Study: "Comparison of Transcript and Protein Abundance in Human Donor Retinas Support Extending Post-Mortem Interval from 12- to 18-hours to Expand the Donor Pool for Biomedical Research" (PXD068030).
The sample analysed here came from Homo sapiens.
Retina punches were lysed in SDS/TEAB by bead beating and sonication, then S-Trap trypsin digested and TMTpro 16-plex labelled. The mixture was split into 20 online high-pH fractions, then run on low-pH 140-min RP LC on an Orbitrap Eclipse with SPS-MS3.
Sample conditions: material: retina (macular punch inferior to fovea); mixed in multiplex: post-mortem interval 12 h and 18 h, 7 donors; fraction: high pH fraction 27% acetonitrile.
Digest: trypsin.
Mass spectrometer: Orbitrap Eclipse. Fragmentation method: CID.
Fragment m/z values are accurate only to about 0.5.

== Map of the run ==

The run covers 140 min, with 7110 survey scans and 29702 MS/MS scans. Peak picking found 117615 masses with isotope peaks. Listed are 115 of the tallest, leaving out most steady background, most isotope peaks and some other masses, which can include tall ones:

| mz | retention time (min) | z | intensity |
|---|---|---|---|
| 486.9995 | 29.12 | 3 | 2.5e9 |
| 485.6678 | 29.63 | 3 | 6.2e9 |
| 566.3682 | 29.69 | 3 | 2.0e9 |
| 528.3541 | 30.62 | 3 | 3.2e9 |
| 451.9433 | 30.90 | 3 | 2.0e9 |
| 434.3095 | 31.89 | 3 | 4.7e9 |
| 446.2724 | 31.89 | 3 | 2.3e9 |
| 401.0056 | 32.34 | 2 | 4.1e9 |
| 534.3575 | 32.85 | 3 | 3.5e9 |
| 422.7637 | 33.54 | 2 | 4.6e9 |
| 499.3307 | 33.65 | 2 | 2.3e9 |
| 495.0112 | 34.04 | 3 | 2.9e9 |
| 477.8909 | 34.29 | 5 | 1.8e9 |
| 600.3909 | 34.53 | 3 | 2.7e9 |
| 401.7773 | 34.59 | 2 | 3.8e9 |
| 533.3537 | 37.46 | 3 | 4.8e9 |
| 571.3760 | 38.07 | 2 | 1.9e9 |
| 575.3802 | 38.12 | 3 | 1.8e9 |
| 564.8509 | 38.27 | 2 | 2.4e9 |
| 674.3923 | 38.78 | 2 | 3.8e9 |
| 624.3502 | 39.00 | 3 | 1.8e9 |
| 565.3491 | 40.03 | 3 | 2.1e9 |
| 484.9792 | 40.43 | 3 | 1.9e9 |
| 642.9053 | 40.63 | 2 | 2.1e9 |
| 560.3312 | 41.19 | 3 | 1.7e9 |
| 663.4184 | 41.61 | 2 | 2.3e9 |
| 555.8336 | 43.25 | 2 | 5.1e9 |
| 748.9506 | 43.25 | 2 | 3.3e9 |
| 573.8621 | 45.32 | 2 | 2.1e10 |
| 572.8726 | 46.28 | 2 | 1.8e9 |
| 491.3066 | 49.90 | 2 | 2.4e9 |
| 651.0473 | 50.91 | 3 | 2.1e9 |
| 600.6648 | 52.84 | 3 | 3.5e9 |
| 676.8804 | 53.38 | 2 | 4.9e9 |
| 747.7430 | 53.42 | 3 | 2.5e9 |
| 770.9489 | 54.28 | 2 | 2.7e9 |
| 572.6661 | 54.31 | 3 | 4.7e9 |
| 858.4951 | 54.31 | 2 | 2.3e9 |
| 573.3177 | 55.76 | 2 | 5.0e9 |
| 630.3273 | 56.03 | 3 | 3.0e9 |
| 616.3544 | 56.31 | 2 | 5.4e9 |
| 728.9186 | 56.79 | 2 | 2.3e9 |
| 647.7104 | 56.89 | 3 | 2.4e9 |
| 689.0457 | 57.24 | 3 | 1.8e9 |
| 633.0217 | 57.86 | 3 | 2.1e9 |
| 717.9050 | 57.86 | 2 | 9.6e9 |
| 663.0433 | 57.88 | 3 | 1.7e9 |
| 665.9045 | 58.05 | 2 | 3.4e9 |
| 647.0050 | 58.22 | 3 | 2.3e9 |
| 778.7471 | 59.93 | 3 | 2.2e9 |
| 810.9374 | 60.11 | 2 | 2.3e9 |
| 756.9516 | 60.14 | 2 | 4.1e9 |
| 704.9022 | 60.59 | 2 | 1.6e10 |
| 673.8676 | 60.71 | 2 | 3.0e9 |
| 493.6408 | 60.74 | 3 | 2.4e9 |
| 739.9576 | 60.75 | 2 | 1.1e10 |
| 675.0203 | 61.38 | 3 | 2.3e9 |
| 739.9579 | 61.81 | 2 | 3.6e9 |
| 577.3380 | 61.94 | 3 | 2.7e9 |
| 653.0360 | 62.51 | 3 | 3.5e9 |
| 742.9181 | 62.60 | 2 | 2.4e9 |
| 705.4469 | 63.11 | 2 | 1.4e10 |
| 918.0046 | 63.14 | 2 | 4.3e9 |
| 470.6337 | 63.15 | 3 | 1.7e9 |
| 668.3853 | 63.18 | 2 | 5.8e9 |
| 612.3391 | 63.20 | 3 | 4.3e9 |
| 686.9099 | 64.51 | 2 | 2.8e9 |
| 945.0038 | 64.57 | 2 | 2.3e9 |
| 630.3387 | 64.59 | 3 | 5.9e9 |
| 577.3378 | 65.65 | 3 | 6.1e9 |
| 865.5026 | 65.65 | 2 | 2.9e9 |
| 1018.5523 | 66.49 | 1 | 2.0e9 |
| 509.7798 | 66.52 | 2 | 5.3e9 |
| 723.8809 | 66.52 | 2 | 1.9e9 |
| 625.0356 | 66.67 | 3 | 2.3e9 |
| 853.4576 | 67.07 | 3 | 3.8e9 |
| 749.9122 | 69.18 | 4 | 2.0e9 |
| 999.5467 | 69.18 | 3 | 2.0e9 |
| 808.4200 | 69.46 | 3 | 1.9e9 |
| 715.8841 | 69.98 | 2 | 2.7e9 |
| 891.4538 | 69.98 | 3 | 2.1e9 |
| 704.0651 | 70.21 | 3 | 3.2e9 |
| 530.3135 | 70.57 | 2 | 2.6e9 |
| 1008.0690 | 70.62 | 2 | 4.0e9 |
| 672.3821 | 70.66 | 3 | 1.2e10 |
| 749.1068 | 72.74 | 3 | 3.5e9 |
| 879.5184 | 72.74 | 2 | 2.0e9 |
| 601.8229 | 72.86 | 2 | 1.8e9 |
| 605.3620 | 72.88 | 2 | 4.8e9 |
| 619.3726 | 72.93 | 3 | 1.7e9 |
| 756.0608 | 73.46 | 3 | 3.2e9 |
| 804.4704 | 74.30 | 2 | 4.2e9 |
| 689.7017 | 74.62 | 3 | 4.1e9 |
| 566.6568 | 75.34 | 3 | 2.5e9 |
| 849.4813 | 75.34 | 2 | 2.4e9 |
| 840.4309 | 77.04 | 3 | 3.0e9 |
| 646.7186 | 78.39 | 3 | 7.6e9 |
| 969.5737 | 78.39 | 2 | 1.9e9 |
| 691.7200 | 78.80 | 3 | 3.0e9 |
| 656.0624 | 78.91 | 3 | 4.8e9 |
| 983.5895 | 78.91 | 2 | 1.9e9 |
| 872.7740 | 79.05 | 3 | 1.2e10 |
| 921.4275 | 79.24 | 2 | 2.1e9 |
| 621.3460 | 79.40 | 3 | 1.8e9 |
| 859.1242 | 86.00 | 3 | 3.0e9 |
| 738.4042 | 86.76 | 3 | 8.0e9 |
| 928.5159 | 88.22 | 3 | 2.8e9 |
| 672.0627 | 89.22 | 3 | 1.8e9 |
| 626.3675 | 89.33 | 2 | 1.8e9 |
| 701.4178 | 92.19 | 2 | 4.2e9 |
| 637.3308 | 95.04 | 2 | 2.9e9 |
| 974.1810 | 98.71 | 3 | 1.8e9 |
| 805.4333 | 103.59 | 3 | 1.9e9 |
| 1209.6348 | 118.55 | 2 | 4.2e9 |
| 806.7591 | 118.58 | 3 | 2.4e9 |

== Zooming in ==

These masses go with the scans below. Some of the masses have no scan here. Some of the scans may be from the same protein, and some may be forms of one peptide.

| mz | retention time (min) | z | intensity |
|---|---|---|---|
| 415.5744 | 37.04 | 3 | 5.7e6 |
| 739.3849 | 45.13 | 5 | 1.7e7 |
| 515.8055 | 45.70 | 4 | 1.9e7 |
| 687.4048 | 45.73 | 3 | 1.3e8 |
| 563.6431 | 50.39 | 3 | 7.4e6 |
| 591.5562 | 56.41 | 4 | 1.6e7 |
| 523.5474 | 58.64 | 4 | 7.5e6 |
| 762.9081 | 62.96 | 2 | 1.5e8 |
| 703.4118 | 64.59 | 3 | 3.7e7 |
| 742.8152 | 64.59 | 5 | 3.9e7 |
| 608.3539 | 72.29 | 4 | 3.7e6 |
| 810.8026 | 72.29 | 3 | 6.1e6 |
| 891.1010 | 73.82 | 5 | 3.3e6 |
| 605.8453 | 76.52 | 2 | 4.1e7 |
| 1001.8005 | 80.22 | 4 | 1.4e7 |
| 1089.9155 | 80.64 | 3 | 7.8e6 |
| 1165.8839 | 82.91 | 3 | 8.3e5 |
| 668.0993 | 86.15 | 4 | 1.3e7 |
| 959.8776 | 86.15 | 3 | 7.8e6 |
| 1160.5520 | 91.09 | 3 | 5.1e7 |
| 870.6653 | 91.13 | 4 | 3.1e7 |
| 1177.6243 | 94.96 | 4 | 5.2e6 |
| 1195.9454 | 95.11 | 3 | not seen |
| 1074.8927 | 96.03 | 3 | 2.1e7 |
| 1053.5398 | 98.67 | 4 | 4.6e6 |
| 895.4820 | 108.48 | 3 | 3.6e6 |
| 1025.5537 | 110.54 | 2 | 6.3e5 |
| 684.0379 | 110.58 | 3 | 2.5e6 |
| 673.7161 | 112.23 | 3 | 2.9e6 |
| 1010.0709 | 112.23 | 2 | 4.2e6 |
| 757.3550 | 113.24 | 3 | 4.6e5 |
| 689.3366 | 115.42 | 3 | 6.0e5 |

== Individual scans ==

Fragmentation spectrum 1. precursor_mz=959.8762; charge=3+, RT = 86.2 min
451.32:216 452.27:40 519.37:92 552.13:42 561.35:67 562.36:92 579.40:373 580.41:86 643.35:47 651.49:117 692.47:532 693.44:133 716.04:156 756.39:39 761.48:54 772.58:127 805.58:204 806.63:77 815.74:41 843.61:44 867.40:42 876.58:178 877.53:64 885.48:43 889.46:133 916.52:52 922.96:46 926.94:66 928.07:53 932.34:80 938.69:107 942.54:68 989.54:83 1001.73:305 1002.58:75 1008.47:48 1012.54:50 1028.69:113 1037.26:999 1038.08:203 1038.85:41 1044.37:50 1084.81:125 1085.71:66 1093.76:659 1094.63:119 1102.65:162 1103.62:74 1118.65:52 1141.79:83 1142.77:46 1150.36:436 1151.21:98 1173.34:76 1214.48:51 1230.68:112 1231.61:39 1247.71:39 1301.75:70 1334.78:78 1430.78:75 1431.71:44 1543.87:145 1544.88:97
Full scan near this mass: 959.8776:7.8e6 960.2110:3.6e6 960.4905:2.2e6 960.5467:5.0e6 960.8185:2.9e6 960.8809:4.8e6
First choice: [TMTpro]-TNQIDLLQAEISENQAIIQK[TMTpro]
Assignment confidence: 99%
Runners-up: none in contention
From: Golgin subfamily B member 1 (GOLGB1, Q14789)
Peak labels:
451.32 → y(1)+
579.40 → y(2)+
692.47 → y(3)+
805.58 → y(4)+
876.58 → y(5)+
1118.65 → y(7)+
1247.71 → y(8)+
1334.78 → y(9)+
761.48 → b(4)+
989.54 → b(6)+
1102.65 → b(7)+
1230.68 → b(8)+
1301.75 → b(9)+
651.49 → b(9)++
1430.78 → b(10)+
716.04 → b(10)++
1543.87 → b(11)+
772.58 → b(11)++
1037.26 → b(16)++
1093.76 → b(17)++
1150.36 → b(18)++
561.35 → y(2)-H2O+
562.36 → y(2)-NH3+
1084.81 → b(17)-H2O++
1001.73 → y(15)++ or b(15)++
452.27 → y(1)+ 13C
580.41 → y(2)+ 13C
693.44 → y(3)+ 13C
806.63 → y(4)+ 13C
877.53 → y(5)+ 13C
1103.62 → b(7)+ 13C
1231.61 → b(8)+ 13C
1431.71 → b(10)+ 13C
1544.88 → b(11)+ 13C

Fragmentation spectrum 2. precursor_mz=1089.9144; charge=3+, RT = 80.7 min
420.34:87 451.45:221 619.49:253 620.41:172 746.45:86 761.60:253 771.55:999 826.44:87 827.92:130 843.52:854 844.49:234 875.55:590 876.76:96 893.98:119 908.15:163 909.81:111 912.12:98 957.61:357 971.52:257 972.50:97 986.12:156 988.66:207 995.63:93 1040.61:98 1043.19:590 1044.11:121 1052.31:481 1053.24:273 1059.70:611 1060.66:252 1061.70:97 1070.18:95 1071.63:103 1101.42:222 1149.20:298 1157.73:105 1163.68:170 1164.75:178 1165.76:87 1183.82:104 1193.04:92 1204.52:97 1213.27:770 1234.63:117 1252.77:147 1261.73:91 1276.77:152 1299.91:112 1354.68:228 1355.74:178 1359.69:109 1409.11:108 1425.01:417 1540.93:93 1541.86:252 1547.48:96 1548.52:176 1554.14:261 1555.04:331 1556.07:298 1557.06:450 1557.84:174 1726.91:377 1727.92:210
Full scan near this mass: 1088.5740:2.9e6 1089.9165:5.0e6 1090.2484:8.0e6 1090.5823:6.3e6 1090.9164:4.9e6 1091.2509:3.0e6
First choice: [TMTpro]-DVNLRPEQLGDIC[Carbamidomethyl]VGNVLQPGAGAIMAR
Assignment confidence: 99%
Runners-up: none in contention
From: 3-ketoacyl-CoA thiolase, peroxisomal (ACAA1, P09110)
Peak labels:
843.52 → y(9)+
971.52 → y(10)+
1726.91 → y(17)+
1425.01 → y(27)++
420.34 → b(1)+
1541.86 → b(11)+
771.55 → b(11)++
827.92 → b(12)++
908.15 → b(13)++
957.61 → b(14)++
986.12 → b(15)++
1043.19 → b(16)++
1149.20 → b(18)++
1213.27 → b(19)++
1547.48 → b(27)++
826.44 → y(9)-NH3+
746.45 → y(8)+ or b(4)+
1183.82 → y(23)++ or y(12)+
1252.77 → b(20)-H2O++ or y(24)-H2O++
1261.73 → b(20)++ or y(24)++
1354.68 → y(14)+ or b(23)++
844.49 → y(9)+ 13C
972.50 → y(10)+ 13C
1727.92 → y(17)+ 13C

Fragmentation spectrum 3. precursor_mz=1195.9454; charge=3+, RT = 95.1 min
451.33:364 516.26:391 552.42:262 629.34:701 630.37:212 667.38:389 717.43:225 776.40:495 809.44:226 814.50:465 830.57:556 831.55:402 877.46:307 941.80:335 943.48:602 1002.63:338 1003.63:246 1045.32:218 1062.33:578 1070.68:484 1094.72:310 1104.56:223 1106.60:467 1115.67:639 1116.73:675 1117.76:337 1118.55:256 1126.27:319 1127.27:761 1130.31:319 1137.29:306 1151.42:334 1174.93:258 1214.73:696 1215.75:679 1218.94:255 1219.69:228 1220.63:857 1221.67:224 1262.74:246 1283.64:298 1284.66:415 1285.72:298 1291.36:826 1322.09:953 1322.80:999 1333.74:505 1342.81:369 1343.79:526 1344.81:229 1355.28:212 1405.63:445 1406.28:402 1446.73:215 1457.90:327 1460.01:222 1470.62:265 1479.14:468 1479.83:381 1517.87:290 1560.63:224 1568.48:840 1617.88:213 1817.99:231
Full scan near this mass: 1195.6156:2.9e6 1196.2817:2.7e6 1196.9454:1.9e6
First choice: none found

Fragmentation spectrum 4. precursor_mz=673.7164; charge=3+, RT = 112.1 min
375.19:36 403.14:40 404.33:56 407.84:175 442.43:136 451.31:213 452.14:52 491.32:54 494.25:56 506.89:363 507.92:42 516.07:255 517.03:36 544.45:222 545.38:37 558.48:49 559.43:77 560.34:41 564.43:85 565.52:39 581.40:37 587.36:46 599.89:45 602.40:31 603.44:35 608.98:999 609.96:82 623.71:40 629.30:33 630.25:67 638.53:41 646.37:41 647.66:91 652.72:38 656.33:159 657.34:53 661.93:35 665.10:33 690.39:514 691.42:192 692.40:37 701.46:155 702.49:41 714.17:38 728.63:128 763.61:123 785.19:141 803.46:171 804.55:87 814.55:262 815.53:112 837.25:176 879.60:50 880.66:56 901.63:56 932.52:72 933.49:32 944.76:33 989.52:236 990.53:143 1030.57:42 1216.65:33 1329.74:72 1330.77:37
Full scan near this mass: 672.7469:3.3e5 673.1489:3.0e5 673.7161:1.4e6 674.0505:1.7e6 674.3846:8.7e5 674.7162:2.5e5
First choice: [TMTpro]-VSPLLSEGELPVFSQL
Assignment confidence: 99%
Runners-up: none in contention
From: Isoform 2 of Zinc finger protein 414 (ZNF414, Q96IQ9-2)
Peak labels:
494.25 → y(4)+
690.39 → y(6)+
803.46 → y(7)+
932.52 → y(8)+
989.52 → y(9)+
404.33 → b(1)+
491.32 → b(2)+
701.46 → b(4)+
814.55 → b(5)+
407.84 → b(5)++
901.63 → b(6)+
451.31 → b(6)++
1030.57 → b(7)+
544.45 → b(8)++
1216.65 → b(9)+
608.98 → b(9)++
1329.74 → b(10)+
763.61 → b(12)++
837.25 → b(13)++
880.66 → b(14)++
599.89 → b(9)-H2O++
656.33 → b(10)-H2O++
691.42 → y(6)+ 13C
702.49 → b(4)+ 13C
804.55 → y(7)+ 13C
815.53 → b(5)+ 13C
933.49 → y(8)+ 13C
990.53 → y(9)+ 13C
1330.77 → b(10)+ 13C

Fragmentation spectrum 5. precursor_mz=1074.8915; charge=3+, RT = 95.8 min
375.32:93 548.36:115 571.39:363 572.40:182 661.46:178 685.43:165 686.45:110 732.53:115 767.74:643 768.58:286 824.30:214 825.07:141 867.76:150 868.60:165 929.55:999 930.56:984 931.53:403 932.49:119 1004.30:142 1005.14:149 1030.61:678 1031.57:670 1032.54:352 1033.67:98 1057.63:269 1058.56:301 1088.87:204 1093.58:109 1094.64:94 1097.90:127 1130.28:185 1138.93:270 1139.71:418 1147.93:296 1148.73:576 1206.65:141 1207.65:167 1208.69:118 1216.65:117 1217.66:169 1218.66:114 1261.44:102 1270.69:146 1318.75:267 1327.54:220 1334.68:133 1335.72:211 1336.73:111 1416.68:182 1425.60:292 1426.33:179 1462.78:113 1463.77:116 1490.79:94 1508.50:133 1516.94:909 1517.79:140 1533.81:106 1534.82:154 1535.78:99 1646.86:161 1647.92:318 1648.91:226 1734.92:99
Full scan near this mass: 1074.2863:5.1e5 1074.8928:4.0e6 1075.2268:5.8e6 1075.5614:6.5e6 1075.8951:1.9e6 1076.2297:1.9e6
First choice: [TMTpro]-SGVISDTELQ[Deamidated]QALSNGTWTPFNPVTVR
Assignment confidence: 50%
Runners-up: [TMTpro]-SGVISDTELQQ[Deamidated]ALSNGTWTPFNPVTVR, 25%; [TMTpro]-SGVISDTELQQALSN[Deamidated]GTWTPFNPVTVR, 10%
These differ only in where the modification sits.
From: Programmed cell death protein 6 (PDCD6, O75340)
Peak labels under the best match:
375.32 → y(3)+
571.39 → y(5)+
685.43 → y(6)+
929.55 → y(8)+
1030.61 → y(9)+
1216.65 → y(10)+
1130.28 → y(20)++
548.36 → b(3)+
661.46 → b(4)+
1093.58 → b(8)+
1206.65 → b(9)+
1335.72 → b(10)+
1463.77 → b(11)+
732.53 → b(11)++
1534.82 → b(12)+
1647.92 → b(13)+
1734.92 → b(14)+
1004.30 → b(17)++
1147.93 → b(19)++
572.40 → y(5)+ 13C
1094.64 → b(8)+ 13C
1336.73 → b(10)+ 13C
1535.78 → b(12)+ 13C
1648.91 → b(13)+ 13C

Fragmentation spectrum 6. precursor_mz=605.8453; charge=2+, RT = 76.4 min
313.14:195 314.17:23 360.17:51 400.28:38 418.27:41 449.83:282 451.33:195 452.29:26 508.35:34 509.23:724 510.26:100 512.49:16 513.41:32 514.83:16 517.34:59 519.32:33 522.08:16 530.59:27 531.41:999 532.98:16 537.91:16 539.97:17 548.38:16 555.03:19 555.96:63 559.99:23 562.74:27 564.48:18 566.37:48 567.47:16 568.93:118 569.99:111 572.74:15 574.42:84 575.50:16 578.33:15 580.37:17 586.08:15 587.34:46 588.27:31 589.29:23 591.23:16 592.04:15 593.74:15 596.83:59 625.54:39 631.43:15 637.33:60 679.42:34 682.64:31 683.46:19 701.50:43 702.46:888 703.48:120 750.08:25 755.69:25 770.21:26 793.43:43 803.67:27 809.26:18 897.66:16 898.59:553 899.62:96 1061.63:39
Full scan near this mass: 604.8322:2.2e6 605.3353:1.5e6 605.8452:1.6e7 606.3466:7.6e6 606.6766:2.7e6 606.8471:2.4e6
First choice: [TMTpro]-IGVGAPVYM
Assignment confidence: 99%
Runners-up: none in contention
From: Core histone macro-H2A.1 (MACROH2A1, O75367)
Peak labels:
313.14 → y(2)+
509.23 → y(4)+
637.33 → y(6)+
793.43 → y(8)+
418.27 → b(1)+
574.42 → b(3)+
631.43 → b(4)+
702.46 → b(5)+
898.59 → b(7)+
1061.63 → b(8)+
596.83 → p-H2O++
510.26 → y(4)+ 13C
575.50 → b(3)+ 13C
703.48 → b(5)+ 13C
899.62 → b(7)+ 13C

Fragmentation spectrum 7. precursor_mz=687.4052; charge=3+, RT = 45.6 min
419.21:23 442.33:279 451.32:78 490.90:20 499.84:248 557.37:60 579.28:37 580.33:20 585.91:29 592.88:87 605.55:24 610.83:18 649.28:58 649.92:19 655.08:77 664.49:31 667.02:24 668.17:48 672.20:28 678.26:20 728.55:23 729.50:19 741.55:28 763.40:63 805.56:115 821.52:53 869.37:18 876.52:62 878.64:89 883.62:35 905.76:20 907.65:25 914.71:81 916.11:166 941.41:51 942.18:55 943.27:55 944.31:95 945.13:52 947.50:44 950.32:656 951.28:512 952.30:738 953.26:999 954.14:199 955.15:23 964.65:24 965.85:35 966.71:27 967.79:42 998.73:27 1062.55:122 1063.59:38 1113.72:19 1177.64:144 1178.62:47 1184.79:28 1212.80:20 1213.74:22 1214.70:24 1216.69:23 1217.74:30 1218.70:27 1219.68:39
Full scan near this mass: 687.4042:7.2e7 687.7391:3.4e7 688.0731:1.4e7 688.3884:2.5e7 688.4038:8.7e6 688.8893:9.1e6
First choice: [TMTpro]-NC[Carbamidomethyl]LALADDK[TMTpro]K[TMTpro]
Assignment confidence: 99%
Runners-up: none in contention
From: Core histone macro-H2A.1 (MACROH2A1, O75367)
Peak labels:
451.32 → y(1)+
883.62 → y(2)+
442.33 → y(2)++
998.73 → y(3)+
499.84 → y(3)++
1113.72 → y(4)+
557.37 → y(4)++
1184.79 → y(5)+
592.88 → y(5)++
741.55 → y(8)++
821.52 → y(9)++
419.21 → b(1)+
579.28 → b(2)+
763.40 → b(4)+
876.52 → b(5)+
947.50 → b(6)+
1062.55 → b(7)+
1177.64 → b(8)+
805.56 → b(9)++
1063.59 → b(7)+ 13C
1178.62 → b(8)+ 13C

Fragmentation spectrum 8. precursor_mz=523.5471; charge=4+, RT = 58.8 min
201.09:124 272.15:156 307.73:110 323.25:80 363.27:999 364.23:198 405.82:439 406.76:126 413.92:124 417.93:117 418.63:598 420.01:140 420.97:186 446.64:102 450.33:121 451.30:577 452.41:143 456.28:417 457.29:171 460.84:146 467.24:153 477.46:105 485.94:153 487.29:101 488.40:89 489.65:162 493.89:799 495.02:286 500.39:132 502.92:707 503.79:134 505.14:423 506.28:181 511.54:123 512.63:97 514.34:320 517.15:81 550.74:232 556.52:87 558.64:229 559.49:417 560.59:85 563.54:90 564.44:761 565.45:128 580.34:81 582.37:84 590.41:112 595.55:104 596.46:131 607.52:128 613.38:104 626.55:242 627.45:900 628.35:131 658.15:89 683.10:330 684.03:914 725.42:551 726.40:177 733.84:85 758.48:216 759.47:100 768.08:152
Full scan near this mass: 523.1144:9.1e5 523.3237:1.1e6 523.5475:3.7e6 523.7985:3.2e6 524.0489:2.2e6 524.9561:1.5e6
First choice: [TMTpro]-DHGLLIYHIPQVEPR
Assignment confidence: 99%
Runners-up: none in contention
From: Small ribosomal subunit protein mS40 (MRPS18B, Q9Y676)
Peak labels:
272.15 → y(2)+
500.39 → y(4)+
725.42 → y(6)+
363.27 → y(6)++
626.55 → y(10)++
683.10 → y(11)++
768.08 → y(13)++
307.73 → b(3)++
420.97 → b(5)++
477.46 → b(6)++
627.45 → b(8)++
684.03 → b(9)++
564.44 → b(12)+++
726.40 → y(6)+ 13C

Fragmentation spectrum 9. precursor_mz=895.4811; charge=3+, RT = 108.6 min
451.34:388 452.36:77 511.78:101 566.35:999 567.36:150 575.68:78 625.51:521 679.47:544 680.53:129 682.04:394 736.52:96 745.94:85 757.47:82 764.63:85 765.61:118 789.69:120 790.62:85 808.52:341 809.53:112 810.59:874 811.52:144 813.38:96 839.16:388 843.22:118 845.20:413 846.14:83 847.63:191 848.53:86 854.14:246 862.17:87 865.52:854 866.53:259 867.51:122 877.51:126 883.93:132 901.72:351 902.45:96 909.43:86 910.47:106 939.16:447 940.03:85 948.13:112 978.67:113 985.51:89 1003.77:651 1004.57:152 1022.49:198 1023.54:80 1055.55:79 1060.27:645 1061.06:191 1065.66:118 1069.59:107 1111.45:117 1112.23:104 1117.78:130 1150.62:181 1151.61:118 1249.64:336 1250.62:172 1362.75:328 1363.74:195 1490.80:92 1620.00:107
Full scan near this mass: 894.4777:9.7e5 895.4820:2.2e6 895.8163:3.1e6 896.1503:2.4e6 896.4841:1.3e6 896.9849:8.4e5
First choice: [TMTpro]-ETDQMLQVLQESLGELDK[TMTpro]
Assignment confidence: 99%
Runners-up: none in contention
From: Utrophin (UTRN, P46939)
Peak labels:
451.34 → y(1)+
566.35 → y(2)+
679.47 → y(3)+
808.52 → y(4)+
865.52 → y(5)+
978.67 → y(6)+
1065.66 → y(7)+
909.43 → b(5)+
1022.49 → b(6)+
1150.62 → b(7)+
575.68 → b(7)++
1249.64 → b(8)+
625.51 → b(8)++
1362.75 → b(9)+
682.04 → b(9)++
1490.80 → b(10)+
745.94 → b(10)++
810.59 → b(11)++
854.14 → b(12)++
910.47 → b(13)++
939.16 → b(14)++
1003.77 → b(15)++
1060.27 → b(16)++
1117.78 → b(17)++
845.20 → b(12)-H2O++
901.72 → b(13)-H2O++
452.36 → y(1)+ 13C
567.36 → y(2)+ 13C
680.53 → y(3)+ 13C
809.53 → y(4)+ 13C
866.53 → y(5)+ 13C
1023.54 → b(6)+ 13C
1151.61 → b(7)+ 13C
1250.62 → b(8)+ 13C
1363.74 → b(9)+ 13C

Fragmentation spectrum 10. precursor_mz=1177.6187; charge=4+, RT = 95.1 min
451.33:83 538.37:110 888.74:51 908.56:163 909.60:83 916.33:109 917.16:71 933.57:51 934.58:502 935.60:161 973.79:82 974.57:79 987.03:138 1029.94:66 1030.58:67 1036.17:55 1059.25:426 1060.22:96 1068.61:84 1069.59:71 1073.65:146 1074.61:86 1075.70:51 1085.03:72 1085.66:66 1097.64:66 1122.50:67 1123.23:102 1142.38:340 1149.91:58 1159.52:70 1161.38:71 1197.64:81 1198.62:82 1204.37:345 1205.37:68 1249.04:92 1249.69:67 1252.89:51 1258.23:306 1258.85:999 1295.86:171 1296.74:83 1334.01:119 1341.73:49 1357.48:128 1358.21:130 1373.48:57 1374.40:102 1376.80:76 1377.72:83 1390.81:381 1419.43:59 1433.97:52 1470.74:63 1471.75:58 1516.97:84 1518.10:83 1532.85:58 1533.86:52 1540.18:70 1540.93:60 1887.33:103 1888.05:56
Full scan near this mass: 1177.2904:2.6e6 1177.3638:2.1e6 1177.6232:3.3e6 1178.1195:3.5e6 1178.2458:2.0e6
First choice: [TMTpro]-EEGIENFDVYAIK[TMTpro]PGHPLQPDFFLDEYPEAVSK[TMTpro] picked at isotope +1
Assignment confidence: 98%
Runners-up: none in contention
From: Hydroxysteroid dehydrogenase-like protein 2 (HSDL2, Q6YN16)
Peak labels:
451.33 → y(1)+
538.37 → y(2)+
934.58 → y(6)+
1097.64 → y(7)+
1341.73 → y(9)+
1295.86 → y(20)++
1059.25 → b(13)++
916.33 → b(19)+++
987.03 → b(21)+++
1085.03 → b(23)+++
1887.33 → b(27)++
1258.23 → b(27)+++
1334.01 → b(29)+++
1390.81 → b(31)+++
1470.74 → b(21)-H2O++
1204.37 → b(26)+++ or b(16)++
935.60 → y(6)+ 13C

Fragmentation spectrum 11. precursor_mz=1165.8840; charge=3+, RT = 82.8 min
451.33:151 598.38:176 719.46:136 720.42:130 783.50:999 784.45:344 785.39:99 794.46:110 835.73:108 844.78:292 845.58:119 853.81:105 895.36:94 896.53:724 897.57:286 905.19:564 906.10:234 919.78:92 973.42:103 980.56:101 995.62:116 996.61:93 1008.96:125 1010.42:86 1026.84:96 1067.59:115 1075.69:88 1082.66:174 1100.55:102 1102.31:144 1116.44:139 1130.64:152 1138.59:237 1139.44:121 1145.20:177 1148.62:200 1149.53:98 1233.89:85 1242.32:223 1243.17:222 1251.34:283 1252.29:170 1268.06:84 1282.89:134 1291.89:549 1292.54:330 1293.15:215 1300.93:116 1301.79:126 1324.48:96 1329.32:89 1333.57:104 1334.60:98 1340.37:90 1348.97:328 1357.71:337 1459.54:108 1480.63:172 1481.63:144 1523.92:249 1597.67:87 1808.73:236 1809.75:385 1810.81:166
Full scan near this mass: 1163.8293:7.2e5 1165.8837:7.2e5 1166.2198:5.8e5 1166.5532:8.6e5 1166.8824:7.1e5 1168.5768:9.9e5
First choice: [TMTpro]-ASPDGYDC[Carbamidomethyl]YFDNVGGEFSNTVIGQM[Oxidation]K[TMTpro]
Assignment confidence: 90%
Runners-up: none in contention
From: Prostaglandin reductase 1 (PTGR1, Q14914)
Peak labels:
451.33 → y(1)+
598.38 → y(2)+
783.50 → y(4)+
896.53 → y(5)+
995.62 → y(6)+
844.78 → y(13)++
1008.96 → y(16)++
895.36 → b(6)+
1010.42 → b(7)+
1333.57 → b(9)+
1480.63 → b(10)+
1808.73 → b(13)+
905.19 → b(13)++
1251.34 → b(20)++
1300.93 → b(21)++ or y(20)++
784.45 → y(4)+ 13C
897.57 → y(5)+ 13C
996.61 → y(6)+ 13C
1334.60 → b(9)+ 13C
1481.63 → b(10)+ 13C

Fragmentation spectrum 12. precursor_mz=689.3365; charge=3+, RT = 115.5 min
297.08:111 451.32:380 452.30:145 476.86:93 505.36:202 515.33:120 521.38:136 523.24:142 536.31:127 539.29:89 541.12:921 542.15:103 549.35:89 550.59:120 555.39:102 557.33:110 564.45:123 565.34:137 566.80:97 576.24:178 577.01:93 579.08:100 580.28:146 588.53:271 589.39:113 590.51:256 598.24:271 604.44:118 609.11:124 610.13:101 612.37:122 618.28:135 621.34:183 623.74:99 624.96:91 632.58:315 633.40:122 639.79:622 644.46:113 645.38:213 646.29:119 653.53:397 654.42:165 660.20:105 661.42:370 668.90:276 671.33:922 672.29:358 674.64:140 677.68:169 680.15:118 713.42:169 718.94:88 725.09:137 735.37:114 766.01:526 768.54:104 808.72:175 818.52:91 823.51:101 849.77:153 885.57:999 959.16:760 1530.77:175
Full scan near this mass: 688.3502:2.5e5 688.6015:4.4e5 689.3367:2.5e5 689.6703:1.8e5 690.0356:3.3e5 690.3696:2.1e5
First choice: [TMTpro]-EYIIEGFENMPAAFM
Assignment confidence: 60%
Runners-up: none in contention
From: Prostaglandin reductase 1 (PTGR1, Q14914), if the peptide is right
Peak labels:
297.08 → y(2)+
536.31 → y(5)+
823.51 → b(4)+
579.08 → b(7)++
1530.77 → b(10)+
766.01 → b(10)++
885.57 → b(13)++
959.16 → b(14)++

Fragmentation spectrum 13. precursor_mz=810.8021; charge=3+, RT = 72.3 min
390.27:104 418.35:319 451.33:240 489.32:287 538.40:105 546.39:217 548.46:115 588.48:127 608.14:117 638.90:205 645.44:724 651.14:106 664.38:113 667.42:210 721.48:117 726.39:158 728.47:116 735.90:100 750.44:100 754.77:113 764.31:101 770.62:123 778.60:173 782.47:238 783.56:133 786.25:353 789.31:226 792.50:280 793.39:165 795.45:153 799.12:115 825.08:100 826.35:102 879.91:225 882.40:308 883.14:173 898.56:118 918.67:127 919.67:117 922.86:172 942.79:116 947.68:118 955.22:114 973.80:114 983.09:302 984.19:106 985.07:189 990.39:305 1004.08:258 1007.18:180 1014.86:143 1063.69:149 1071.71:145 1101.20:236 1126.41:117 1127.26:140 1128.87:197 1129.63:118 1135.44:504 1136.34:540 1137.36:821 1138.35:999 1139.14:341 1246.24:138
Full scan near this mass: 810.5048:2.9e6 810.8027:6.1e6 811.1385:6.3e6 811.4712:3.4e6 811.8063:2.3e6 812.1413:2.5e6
First choice: [TMTpro]-LEEELANLK[TMTpro]DESK[TMTpro]
Assignment confidence: 99%
Runners-up: none in contention
From: Golgin subfamily B member 1 (GOLGB1, Q14789)
Peak labels:
451.33 → y(1)+
538.40 → y(2)+
667.42 → y(3)+
782.47 → y(4)+
664.38 → y(6)++
721.48 → y(7)++
942.79 → y(11)++
1007.18 → y(12)++
418.35 → b(1)+
918.67 → b(5)+
825.08 → b(9)++
882.40 → b(10)++
990.39 → b(12)++
390.27 → a(1)+
783.56 → y(4)+ 13C

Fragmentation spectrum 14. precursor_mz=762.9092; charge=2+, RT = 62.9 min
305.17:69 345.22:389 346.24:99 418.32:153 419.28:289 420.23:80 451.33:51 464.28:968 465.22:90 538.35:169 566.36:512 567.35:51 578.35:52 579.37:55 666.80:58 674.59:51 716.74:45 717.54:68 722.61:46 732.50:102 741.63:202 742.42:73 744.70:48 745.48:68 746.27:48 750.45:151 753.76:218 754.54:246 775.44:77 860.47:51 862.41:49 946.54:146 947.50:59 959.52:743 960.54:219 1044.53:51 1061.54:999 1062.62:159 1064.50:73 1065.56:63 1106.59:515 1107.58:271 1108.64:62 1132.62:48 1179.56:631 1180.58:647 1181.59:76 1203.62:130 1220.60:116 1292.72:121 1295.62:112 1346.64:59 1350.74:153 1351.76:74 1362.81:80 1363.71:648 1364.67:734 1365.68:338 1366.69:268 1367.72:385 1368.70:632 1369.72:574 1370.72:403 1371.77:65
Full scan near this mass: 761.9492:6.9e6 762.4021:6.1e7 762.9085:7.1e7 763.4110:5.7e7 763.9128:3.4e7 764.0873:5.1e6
First choice: [TMTpro]-NFPSPVDAAFR
Assignment confidence: 99%
Runners-up: none in contention
From: Hemopexin (HPX, P02790)
Peak labels:
464.28 → y(4)+
579.37 → y(5)+
775.44 → y(7)+
862.41 → y(8)+
959.52 → y(9)+
1106.59 → y(10)+
419.28 → b(1)+
566.36 → b(2)+
750.45 → b(4)+
946.54 → b(6)+
1061.54 → b(7)+
1132.62 → b(8)+
1203.62 → b(9)+
1350.74 → b(10)+
305.17 → y(2)-NH3+
732.50 → b(4)-H2O+
1044.53 → b(7)-NH3+
538.35 → a(2)+
753.76 → p-H2O++
420.23 → b(1)+ 13C
465.22 → y(4)+ 13C
567.35 → b(2)+ 13C
947.50 → b(6)+ 13C
960.54 → y(9)+ 13C
1062.62 → b(7)+ 13C
1107.58 → y(10)+ 13C
1351.76 → b(10)+ 13C

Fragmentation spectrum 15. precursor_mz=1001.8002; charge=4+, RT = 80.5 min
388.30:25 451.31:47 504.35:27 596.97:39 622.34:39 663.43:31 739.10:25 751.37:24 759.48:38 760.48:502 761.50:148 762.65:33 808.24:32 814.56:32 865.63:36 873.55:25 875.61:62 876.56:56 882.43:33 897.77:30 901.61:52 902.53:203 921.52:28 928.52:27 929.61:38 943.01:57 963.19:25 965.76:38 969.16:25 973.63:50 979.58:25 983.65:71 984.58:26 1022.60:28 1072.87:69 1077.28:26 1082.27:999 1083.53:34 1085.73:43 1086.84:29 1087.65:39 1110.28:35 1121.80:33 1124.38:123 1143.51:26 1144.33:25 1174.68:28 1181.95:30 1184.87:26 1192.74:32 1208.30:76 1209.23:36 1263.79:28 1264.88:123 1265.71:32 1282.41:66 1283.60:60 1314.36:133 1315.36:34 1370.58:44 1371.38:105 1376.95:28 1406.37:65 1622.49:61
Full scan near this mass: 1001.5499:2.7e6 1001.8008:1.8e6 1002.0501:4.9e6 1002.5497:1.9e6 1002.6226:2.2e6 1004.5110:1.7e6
First choice: [TMTpro]-AMDEMN[Deamidated]GK[TMTpro]EIEGEEIEIVLAK[TMTpro]PPDK[TMTpro] picked at isotope +1
Assignment confidence: 90%
Runners-up: none in contention
From: Heterogeneous nuclear ribonucleoprotein R (HNRNPR, O43390)
Peak labels:
451.31 → y(1)+
663.43 → y(3)+
760.48 → y(4)+
1192.74 → y(5)+
1263.79 → y(6)+
1376.95 → y(7)+
622.34 → b(3)+
751.37 → b(4)+
882.43 → b(5)+
1022.60 → b(13)++
1208.30 → b(16)++
1264.88 → b(17)++
1314.36 → b(18)++
1406.37 → b(20)++
1622.49 → b(21)++
1082.27 → b(21)+++
1174.68 → y(5)-H2O+
761.50 → y(4)+ 13C

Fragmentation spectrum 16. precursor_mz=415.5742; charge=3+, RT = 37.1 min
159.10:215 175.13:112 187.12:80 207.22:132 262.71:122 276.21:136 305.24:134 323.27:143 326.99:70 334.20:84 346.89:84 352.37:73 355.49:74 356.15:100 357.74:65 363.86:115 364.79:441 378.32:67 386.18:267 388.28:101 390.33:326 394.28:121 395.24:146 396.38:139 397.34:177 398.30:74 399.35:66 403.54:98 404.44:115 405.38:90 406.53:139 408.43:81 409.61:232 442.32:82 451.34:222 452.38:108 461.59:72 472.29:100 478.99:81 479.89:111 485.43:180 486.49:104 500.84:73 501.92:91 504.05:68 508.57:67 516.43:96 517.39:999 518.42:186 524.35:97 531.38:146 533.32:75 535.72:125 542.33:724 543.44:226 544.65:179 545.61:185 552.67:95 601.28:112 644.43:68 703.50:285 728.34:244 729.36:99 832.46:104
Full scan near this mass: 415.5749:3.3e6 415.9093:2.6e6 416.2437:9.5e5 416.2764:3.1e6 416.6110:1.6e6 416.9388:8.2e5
First choice: [TMTpro]-IVWEHTR
Assignment confidence: 99%
Runners-up: none in contention
From: Isoform 2 of Zinc finger protein 414 (ZNF414, Q96IQ9-2)
Peak labels:
175.13 → y(1)+
276.21 → y(2)+
542.33 → y(4)+
728.34 → y(5)+
364.79 → y(5)++
517.39 → b(2)+
703.50 → b(3)+
352.37 → b(3)++
832.46 → b(4)+
485.43 → b(5)++
395.24 → y(3)-H2O+
390.33 → a(1)+
409.61 → p-H2O+++
159.10 → W immonium
518.42 → b(2)+ 13C
543.44 → y(4)+ 13C
729.36 → y(5)+ 13C

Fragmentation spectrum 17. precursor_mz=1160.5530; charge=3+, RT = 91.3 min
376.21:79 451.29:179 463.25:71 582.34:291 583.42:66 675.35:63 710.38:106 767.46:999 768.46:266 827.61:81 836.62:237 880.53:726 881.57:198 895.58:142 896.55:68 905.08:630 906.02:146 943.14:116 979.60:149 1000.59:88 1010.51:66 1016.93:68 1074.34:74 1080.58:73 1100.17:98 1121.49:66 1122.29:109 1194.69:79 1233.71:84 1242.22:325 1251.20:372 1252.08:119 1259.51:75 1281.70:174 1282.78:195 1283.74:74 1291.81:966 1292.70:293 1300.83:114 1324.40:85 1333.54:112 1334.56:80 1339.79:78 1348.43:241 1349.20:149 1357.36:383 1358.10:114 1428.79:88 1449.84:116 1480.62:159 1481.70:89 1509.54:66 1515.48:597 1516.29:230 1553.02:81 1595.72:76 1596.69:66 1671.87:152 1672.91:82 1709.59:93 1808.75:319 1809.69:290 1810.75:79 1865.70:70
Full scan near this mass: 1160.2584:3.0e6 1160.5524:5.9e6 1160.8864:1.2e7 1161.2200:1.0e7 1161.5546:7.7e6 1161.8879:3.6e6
Compared with scan 11, the neutral mass is about 15.99 Da lighter. Recurring here: that scan's b(6)+, b(7)+, b(9)+, b(10)+, b(13)+, b(13)++, b(20)++ and y(1)+. Shifted by that mass, divided by the ion's charge: scan 11's y(2)+ to 582.34, y(4)+ to 767.46, y(5)+ to 880.53, y(6)+ to 979.60, y(13)++ to 836.62.
First choice: [TMTpro]-ASPDGYDC[Carbamidomethyl]YFDNVGGEFSNTVIGQMK[TMTpro]
Assignment confidence: 99%
Runners-up: none in contention
From: Prostaglandin reductase 1 (PTGR1, Q14914)
Peak labels:
451.29 → y(1)+
582.34 → y(2)+
710.38 → y(3)+
767.46 → y(4)+
880.53 → y(5)+
979.60 → y(6)+
1080.58 → y(7)+
1194.69 → y(8)+
1281.70 → y(9)+
1428.79 → y(10)+
1671.87 → y(13)+
836.62 → y(13)++
943.14 → y(15)++
1000.59 → y(16)++
1074.34 → y(17)++
1509.54 → y(24)++
1553.02 → y(25)++
376.21 → b(1)+
463.25 → b(2)+
675.35 → b(4)+
895.58 → b(6)+
1010.51 → b(7)+
1333.54 → b(9)+
1480.62 → b(10)+
1595.72 → b(11)+
1709.59 → b(12)+
1808.75 → b(13)+
905.08 → b(13)++
1865.70 → b(14)+
1100.17 → b(17)++
1251.20 → b(20)++
1300.83 → b(21)++
1357.36 → b(22)++
1449.84 → b(24)++
1515.48 → b(25)++
827.61 → y(13)-H2O++
1242.22 → b(20)-H2O++
1291.81 → b(21)-H2O++
583.42 → y(2)+ 13C
768.46 → y(4)+ 13C
881.57 → y(5)+ 13C
896.55 → b(6)+ 13C
1334.56 → b(9)+ 13C
1481.70 → b(10)+ 13C
1596.69 → b(11)+ 13C
1672.91 → y(13)+ 13C
1809.69 → b(13)+ 13C

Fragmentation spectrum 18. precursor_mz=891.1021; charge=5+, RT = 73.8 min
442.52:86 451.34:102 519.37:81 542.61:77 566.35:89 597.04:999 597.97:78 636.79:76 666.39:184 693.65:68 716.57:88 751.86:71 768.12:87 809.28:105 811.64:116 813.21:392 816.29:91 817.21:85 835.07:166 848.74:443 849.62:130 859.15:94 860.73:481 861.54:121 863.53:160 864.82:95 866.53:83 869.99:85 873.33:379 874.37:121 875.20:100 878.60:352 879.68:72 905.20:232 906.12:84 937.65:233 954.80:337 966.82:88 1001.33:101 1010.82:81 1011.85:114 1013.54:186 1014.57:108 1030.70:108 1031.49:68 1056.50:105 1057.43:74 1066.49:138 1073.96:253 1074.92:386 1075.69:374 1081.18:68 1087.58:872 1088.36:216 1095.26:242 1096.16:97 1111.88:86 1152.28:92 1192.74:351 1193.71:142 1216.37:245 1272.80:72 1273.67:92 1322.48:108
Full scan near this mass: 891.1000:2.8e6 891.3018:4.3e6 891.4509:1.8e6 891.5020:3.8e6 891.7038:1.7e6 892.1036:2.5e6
First choice: [TMTpro]-AM[Oxidation]DEMN[Deamidated]GK[TMTpro]EIEGEEIEIVLAK[TMTpro]PPDK[TMTpro]K[TMTpro]
Assignment confidence: 55%
Runners-up: [TMTpro]-AMDEM[Oxidation]N[Deamidated]GK[TMTpro]EIEGEEIEIVLAK[TMTpro]PPDK[TMTpro]K[TMTpro], 35%
These differ only in where the modification sits.
From: Heterogeneous nuclear ribonucleoprotein R (HNRNPR, O43390)
Peak labels under the best match:
451.34 → y(1)+
442.52 → y(2)++
1192.74 → y(5)+
597.04 → y(5)++
813.21 → y(6)++
848.74 → y(7)++
905.20 → y(8)++
954.80 → y(9)++
1013.54 → b(6)+
751.86 → b(8)++
873.33 → b(10)++
937.65 → b(11)++
1030.70 → b(13)++
1095.26 → b(14)++
1216.37 → b(16)++
1272.80 → b(17)++
1322.48 → b(18)++
1087.58 → b(21)+++
866.53 → y(2)-NH3+
1014.57 → b(6)+ 13C
1193.71 → y(5)+ 13C

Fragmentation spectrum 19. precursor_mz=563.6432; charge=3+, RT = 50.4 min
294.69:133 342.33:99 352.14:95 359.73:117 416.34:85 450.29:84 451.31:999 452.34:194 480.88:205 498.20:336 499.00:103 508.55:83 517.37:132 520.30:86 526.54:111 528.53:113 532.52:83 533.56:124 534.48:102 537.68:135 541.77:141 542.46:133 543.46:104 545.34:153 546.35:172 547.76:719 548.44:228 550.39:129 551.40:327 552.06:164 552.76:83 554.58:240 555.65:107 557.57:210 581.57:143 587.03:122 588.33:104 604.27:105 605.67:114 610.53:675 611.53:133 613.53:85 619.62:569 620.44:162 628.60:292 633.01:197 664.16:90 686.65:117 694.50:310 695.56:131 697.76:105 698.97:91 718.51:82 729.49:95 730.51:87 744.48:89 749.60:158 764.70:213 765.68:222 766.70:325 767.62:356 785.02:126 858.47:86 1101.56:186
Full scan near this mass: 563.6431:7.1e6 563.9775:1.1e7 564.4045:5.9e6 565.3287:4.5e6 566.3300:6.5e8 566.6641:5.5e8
First choice: [TMTpro]-FLEYEDHK[TMTpro]
Assignment confidence: 99%
Runners-up: none in contention
From: Heterogeneous nuclear ribonucleoprotein R (HNRNPR, O43390) (or a close relative)
Peak labels:
451.31 → y(1)+
588.33 → y(2)+
498.20 → y(5)++
619.62 → y(7)++
694.50 → b(3)+
1101.56 → b(6)+
551.40 → b(6)++
695.56 → b(3)+ 13C

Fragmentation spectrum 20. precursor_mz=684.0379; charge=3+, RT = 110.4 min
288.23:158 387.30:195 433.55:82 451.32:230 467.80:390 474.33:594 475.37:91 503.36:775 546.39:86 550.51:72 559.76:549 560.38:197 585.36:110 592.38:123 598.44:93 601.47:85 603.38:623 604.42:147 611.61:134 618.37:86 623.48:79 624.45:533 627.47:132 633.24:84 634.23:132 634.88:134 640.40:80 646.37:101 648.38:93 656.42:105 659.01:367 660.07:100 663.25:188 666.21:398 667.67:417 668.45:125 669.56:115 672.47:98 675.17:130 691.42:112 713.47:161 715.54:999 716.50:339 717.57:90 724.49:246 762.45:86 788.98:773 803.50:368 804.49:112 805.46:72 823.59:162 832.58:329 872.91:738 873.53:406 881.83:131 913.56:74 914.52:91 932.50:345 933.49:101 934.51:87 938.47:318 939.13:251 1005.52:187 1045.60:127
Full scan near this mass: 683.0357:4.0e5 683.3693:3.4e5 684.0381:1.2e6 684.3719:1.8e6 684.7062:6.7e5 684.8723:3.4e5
First choice: [TMTpro]-TDAVNEALESLESVLR
Assignment confidence: 99%
Runners-up: none in contention
From: Utrophin (UTRN, P46939)
Peak labels:
288.23 → y(2)+
387.30 → y(3)+
474.33 → y(4)+
603.38 → y(5)+
716.50 → y(6)+
803.50 → y(7)+
932.50 → y(8)+
1045.60 → y(9)+
623.48 → y(11)++
592.38 → b(3)+
691.42 → b(4)+
805.46 → b(5)+
1005.52 → b(7)+
559.76 → b(8)++
624.45 → b(9)++
667.67 → b(10)++
724.49 → b(11)++
788.98 → b(12)++
832.58 → b(13)++
938.47 → b(15)++
585.36 → y(5)-H2O+
914.52 → y(8)-H2O+
659.01 → b(10)-H2O++
715.54 → b(11)-H2O++
475.37 → y(4)+ 13C
604.42 → y(5)+ 13C
717.57 → y(6)+ 13C
804.49 → y(7)+ 13C
933.49 → y(8)+ 13C

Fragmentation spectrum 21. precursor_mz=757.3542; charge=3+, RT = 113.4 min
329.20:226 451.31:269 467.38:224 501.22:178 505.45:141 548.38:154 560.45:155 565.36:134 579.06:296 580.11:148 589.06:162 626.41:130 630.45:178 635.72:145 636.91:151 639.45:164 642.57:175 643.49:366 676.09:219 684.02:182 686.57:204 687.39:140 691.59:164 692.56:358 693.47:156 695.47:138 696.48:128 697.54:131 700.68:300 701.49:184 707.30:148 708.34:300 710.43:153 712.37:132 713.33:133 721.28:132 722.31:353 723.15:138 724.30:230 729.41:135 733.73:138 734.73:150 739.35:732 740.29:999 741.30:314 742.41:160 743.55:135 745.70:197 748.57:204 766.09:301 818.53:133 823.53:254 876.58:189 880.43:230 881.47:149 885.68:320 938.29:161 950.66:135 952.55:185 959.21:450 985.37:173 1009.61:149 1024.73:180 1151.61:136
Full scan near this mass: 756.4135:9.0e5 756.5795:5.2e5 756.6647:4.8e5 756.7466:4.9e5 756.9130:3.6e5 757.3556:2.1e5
First choice: [TMTpro]-EYIIEGFENMPAAFMGM[Oxidation]
Assignment confidence: 80%
Runners-up: [TMTpro]-EYIIEGFENMPAAFM[Oxidation]GM, 15%
These differ only in where the modification sits.
From: Prostaglandin reductase 1 (PTGR1, Q14914)
Peak labels under the best match:
501.22 → y(4)+
740.29 → y(7)+
985.37 → y(9)+
710.43 → b(3)+
823.53 → b(4)+
952.55 → b(5)+
1009.61 → b(6)+
700.68 → b(9)++
766.09 → b(10)++
885.68 → b(13)++
959.21 → b(14)++
1024.73 → b(15)++
722.31 → y(7)-H2O+
643.49 → b(8)++ or y(6)+
723.15 → y(7)-H2O+ 13C
741.30 → y(7)+ 13C

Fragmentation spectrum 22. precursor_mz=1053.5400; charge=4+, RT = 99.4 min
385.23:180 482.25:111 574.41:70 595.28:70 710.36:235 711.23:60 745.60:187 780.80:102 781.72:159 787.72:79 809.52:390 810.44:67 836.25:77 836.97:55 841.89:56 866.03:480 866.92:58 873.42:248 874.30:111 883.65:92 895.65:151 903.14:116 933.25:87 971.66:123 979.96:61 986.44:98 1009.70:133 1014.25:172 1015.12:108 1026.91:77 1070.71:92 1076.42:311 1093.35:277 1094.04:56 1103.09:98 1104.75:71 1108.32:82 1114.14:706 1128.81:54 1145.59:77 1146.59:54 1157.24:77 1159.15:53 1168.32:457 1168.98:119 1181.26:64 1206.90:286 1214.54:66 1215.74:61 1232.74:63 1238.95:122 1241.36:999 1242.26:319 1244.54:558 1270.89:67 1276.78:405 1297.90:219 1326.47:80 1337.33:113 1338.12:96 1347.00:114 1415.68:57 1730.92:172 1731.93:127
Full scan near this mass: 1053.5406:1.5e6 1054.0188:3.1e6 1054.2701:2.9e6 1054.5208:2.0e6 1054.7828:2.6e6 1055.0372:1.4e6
First choice: [TMTpro]-GLVGGQEEASQEAGLPAGAGPSPTFPALGIGMDSC[Carbamidomethyl]VIPLR
Assignment confidence: 90%
Runners-up: none in contention
From: Selenide, water dikinase 2 (SEPHS2, Q99611)
Peak labels:
385.23 → y(3)+
873.42 → y(16)++
1093.35 → y(21)++
1128.81 → y(22)++
1157.24 → y(23)++
1241.36 → y(25)++
1297.90 → y(26)++
1326.47 → y(27)++
574.41 → b(3)+
1145.59 → b(9)+
1232.74 → b(10)+
745.60 → b(12)++
809.52 → b(14)++
1730.92 → b(15)+
866.03 → b(15)++
1014.25 → b(19)++
1214.54 → b(10)-H2O+
1146.59 → b(9)+ 13C
1215.74 → b(10)-H2O+ 13C
1731.93 → b(15)+ 13C

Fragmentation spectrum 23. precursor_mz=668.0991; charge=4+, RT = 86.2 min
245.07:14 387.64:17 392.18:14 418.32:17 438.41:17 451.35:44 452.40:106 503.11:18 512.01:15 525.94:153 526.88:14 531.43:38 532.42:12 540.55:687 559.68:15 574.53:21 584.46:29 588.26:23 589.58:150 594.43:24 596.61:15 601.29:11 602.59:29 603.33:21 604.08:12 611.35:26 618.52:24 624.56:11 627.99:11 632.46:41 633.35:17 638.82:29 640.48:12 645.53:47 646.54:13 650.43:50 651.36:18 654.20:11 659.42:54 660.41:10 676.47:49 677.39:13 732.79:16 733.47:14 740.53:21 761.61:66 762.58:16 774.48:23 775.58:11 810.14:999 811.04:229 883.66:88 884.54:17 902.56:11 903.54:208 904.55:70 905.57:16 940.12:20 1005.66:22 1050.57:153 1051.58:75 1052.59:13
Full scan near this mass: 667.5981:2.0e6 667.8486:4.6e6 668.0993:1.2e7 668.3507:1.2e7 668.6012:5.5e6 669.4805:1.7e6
First choice: [TMTpro]-LLQDEFPGIPSPLDAAVEC[Carbamidomethyl]HR picked at isotope +1
Assignment confidence: 99%
Runners-up: none in contention
From: Hemopexin (HPX, P02790)
Peak labels:
584.46 → y(10)++
676.47 → y(12)++
451.35 → y(12)+++
761.61 → y(14)++
810.14 → y(15)++
540.55 → y(15)+++
883.66 → y(16)++
589.58 → y(16)+++
632.46 → y(17)+++
1005.66 → y(18)++
531.43 → b(2)+
659.42 → b(3)+
774.48 → b(4)+
903.54 → b(5)+
452.40 → b(5)++
1050.57 → b(6)+
525.94 → b(6)++
532.42 → b(2)+ 13C
660.41 → b(3)+ 13C
775.58 → b(4)+ 13C
904.55 → b(5)+ 13C
1051.58 → b(6)+ 13C

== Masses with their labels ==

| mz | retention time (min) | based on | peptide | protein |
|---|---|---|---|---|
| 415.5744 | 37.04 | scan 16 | [TMTpro]-IVWEHTR | ZNF414 |
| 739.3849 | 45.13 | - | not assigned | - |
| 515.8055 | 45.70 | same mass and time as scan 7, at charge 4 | [TMTpro]-NC[Carbamidomethyl]LALADDK[TMTpro]K[TMTpro] | MACROH2A1 |
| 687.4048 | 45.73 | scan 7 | [TMTpro]-NC[Carbamidomethyl]LALADDK[TMTpro]K[TMTpro] | MACROH2A1 |
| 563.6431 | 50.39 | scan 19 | [TMTpro]-FLEYEDHK[TMTpro] | HNRNPR (or a close relative) |
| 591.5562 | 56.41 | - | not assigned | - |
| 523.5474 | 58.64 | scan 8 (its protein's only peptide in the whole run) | [TMTpro]-DHGLLIYHIPQVEPR | MRPS18B (rests on one peptide) |
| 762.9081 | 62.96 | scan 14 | [TMTpro]-NFPSPVDAAFR | HPX |
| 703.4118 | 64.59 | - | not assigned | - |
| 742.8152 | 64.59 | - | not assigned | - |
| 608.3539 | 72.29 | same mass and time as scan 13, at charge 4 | [TMTpro]-LEEELANLK[TMTpro]DESK[TMTpro] | GOLGB1 |
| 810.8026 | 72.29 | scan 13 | [TMTpro]-LEEELANLK[TMTpro]DESK[TMTpro] | GOLGB1 |
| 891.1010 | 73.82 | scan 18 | [TMTpro]-AM[Oxidation]DEMN[Deamidated]GK[TMTpro]EIEGEEIEIVLAK[TMTpro]PPDK[TMTpro]K[TMTpro] (site uncertain) | HNRNPR |
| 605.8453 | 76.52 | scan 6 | [TMTpro]-IGVGAPVYM | MACROH2A1 |
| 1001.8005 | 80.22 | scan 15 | [TMTpro]-AMDEMN[Deamidated]GK[TMTpro]EIEGEEIEIVLAK[TMTpro]PPDK[TMTpro] picked at isotope +1 | HNRNPR |
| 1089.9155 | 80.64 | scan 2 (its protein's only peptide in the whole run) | [TMTpro]-DVNLRPEQLGDIC[Carbamidomethyl]VGNVLQPGAGAIMAR | ACAA1 (rests on one peptide) |
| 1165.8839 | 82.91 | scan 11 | [TMTpro]-ASPDGYDC[Carbamidomethyl]YFDNVGGEFSNTVIGQM[Oxidation]K[TMTpro] | PTGR1 |
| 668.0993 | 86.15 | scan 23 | [TMTpro]-LLQDEFPGIPSPLDAAVEC[Carbamidomethyl]HR picked at isotope +1 | HPX |
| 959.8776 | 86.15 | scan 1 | [TMTpro]-TNQIDLLQAEISENQAIIQK[TMTpro] | GOLGB1 |
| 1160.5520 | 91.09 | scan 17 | [TMTpro]-ASPDGYDC[Carbamidomethyl]YFDNVGGEFSNTVIGQMK[TMTpro] | PTGR1 |
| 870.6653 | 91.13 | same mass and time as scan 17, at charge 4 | [TMTpro]-ASPDGYDC[Carbamidomethyl]YFDNVGGEFSNTVIGQMK[TMTpro] | PTGR1 |
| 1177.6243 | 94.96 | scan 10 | [TMTpro]-EEGIENFDVYAIK[TMTpro]PGHPLQPDFFLDEYPEAVSK[TMTpro] picked at isotope +1 | HSDL2 |
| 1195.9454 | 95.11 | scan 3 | not assigned | - |
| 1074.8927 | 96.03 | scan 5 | [TMTpro]-SGVISDTELQ[Deamidated]QALSNGTWTPFNPVTVR (site uncertain) | PDCD6 |
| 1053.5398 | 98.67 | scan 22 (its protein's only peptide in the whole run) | [TMTpro]-GLVGGQEEASQEAGLPAGAGPSPTFPALGIGMDSC[Carbamidomethyl]VIPLR | SEPHS2 (rests on one peptide) |
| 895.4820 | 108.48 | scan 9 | [TMTpro]-ETDQMLQVLQESLGELDK[TMTpro] | UTRN |
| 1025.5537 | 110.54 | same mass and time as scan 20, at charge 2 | [TMTpro]-TDAVNEALESLESVLR | UTRN |
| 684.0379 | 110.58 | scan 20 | [TMTpro]-TDAVNEALESLESVLR | UTRN |
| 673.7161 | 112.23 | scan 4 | [TMTpro]-VSPLLSEGELPVFSQL | ZNF414 |
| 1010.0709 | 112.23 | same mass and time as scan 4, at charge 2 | [TMTpro]-VSPLLSEGELPVFSQL | ZNF414 |
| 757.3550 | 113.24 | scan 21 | [TMTpro]-EYIIEGFENMPAAFMGM[Oxidation] (site uncertain) | PTGR1 |
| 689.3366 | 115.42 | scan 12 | [TMTpro]-EYIIEGFENMPAAFM (uncertain) | PTGR1, if the peptide is right |

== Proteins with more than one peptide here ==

- Scans 1 and 13: 2 peptides of Golgin subfamily B member 1 (GOLGB1, Q14789). These scans cover residues 1012-1024 and 1105-1124 of its 3259 residues.
- Scans 4 and 16: 2 peptides of Isoform 2 of Zinc finger protein 414 (ZNF414, Q96IQ9-2). These scans cover residues 316-322 and 375-390 of its 390 residues.
- Scans 6 and 7: 2 peptides of Core histone macro-H2A.1 (MACROH2A1, O75367). These scans cover residues 41-49 and 293-302 of its 369 residues.
- Scans 9 and 20: 2 peptides of Utrophin (UTRN, P46939). These scans cover residues 1266-1281 and 1341-1358 of its 3433 residues.
- Scans 11, 17 and 21: 2 peptides of Prostaglandin reductase 1 (PTGR1, Q14914). These scans cover residues 206-231 and 300-316 of its 329 residues. Scan 12 may belong here too.
- Scans 14 and 23: 2 peptides of Hemopexin (HPX, P02790). These scans cover residues 92-102 and 131-151 of its 462 residues.
- Scans 15, 18 and 19: 3 peptides of Heterogeneous nuclear ribonucleoprotein R (HNRNPR, O43390). These scans cover residues 293-300 and 390-415 of its 633 residues. 1 of the peptides could also come from a close relative.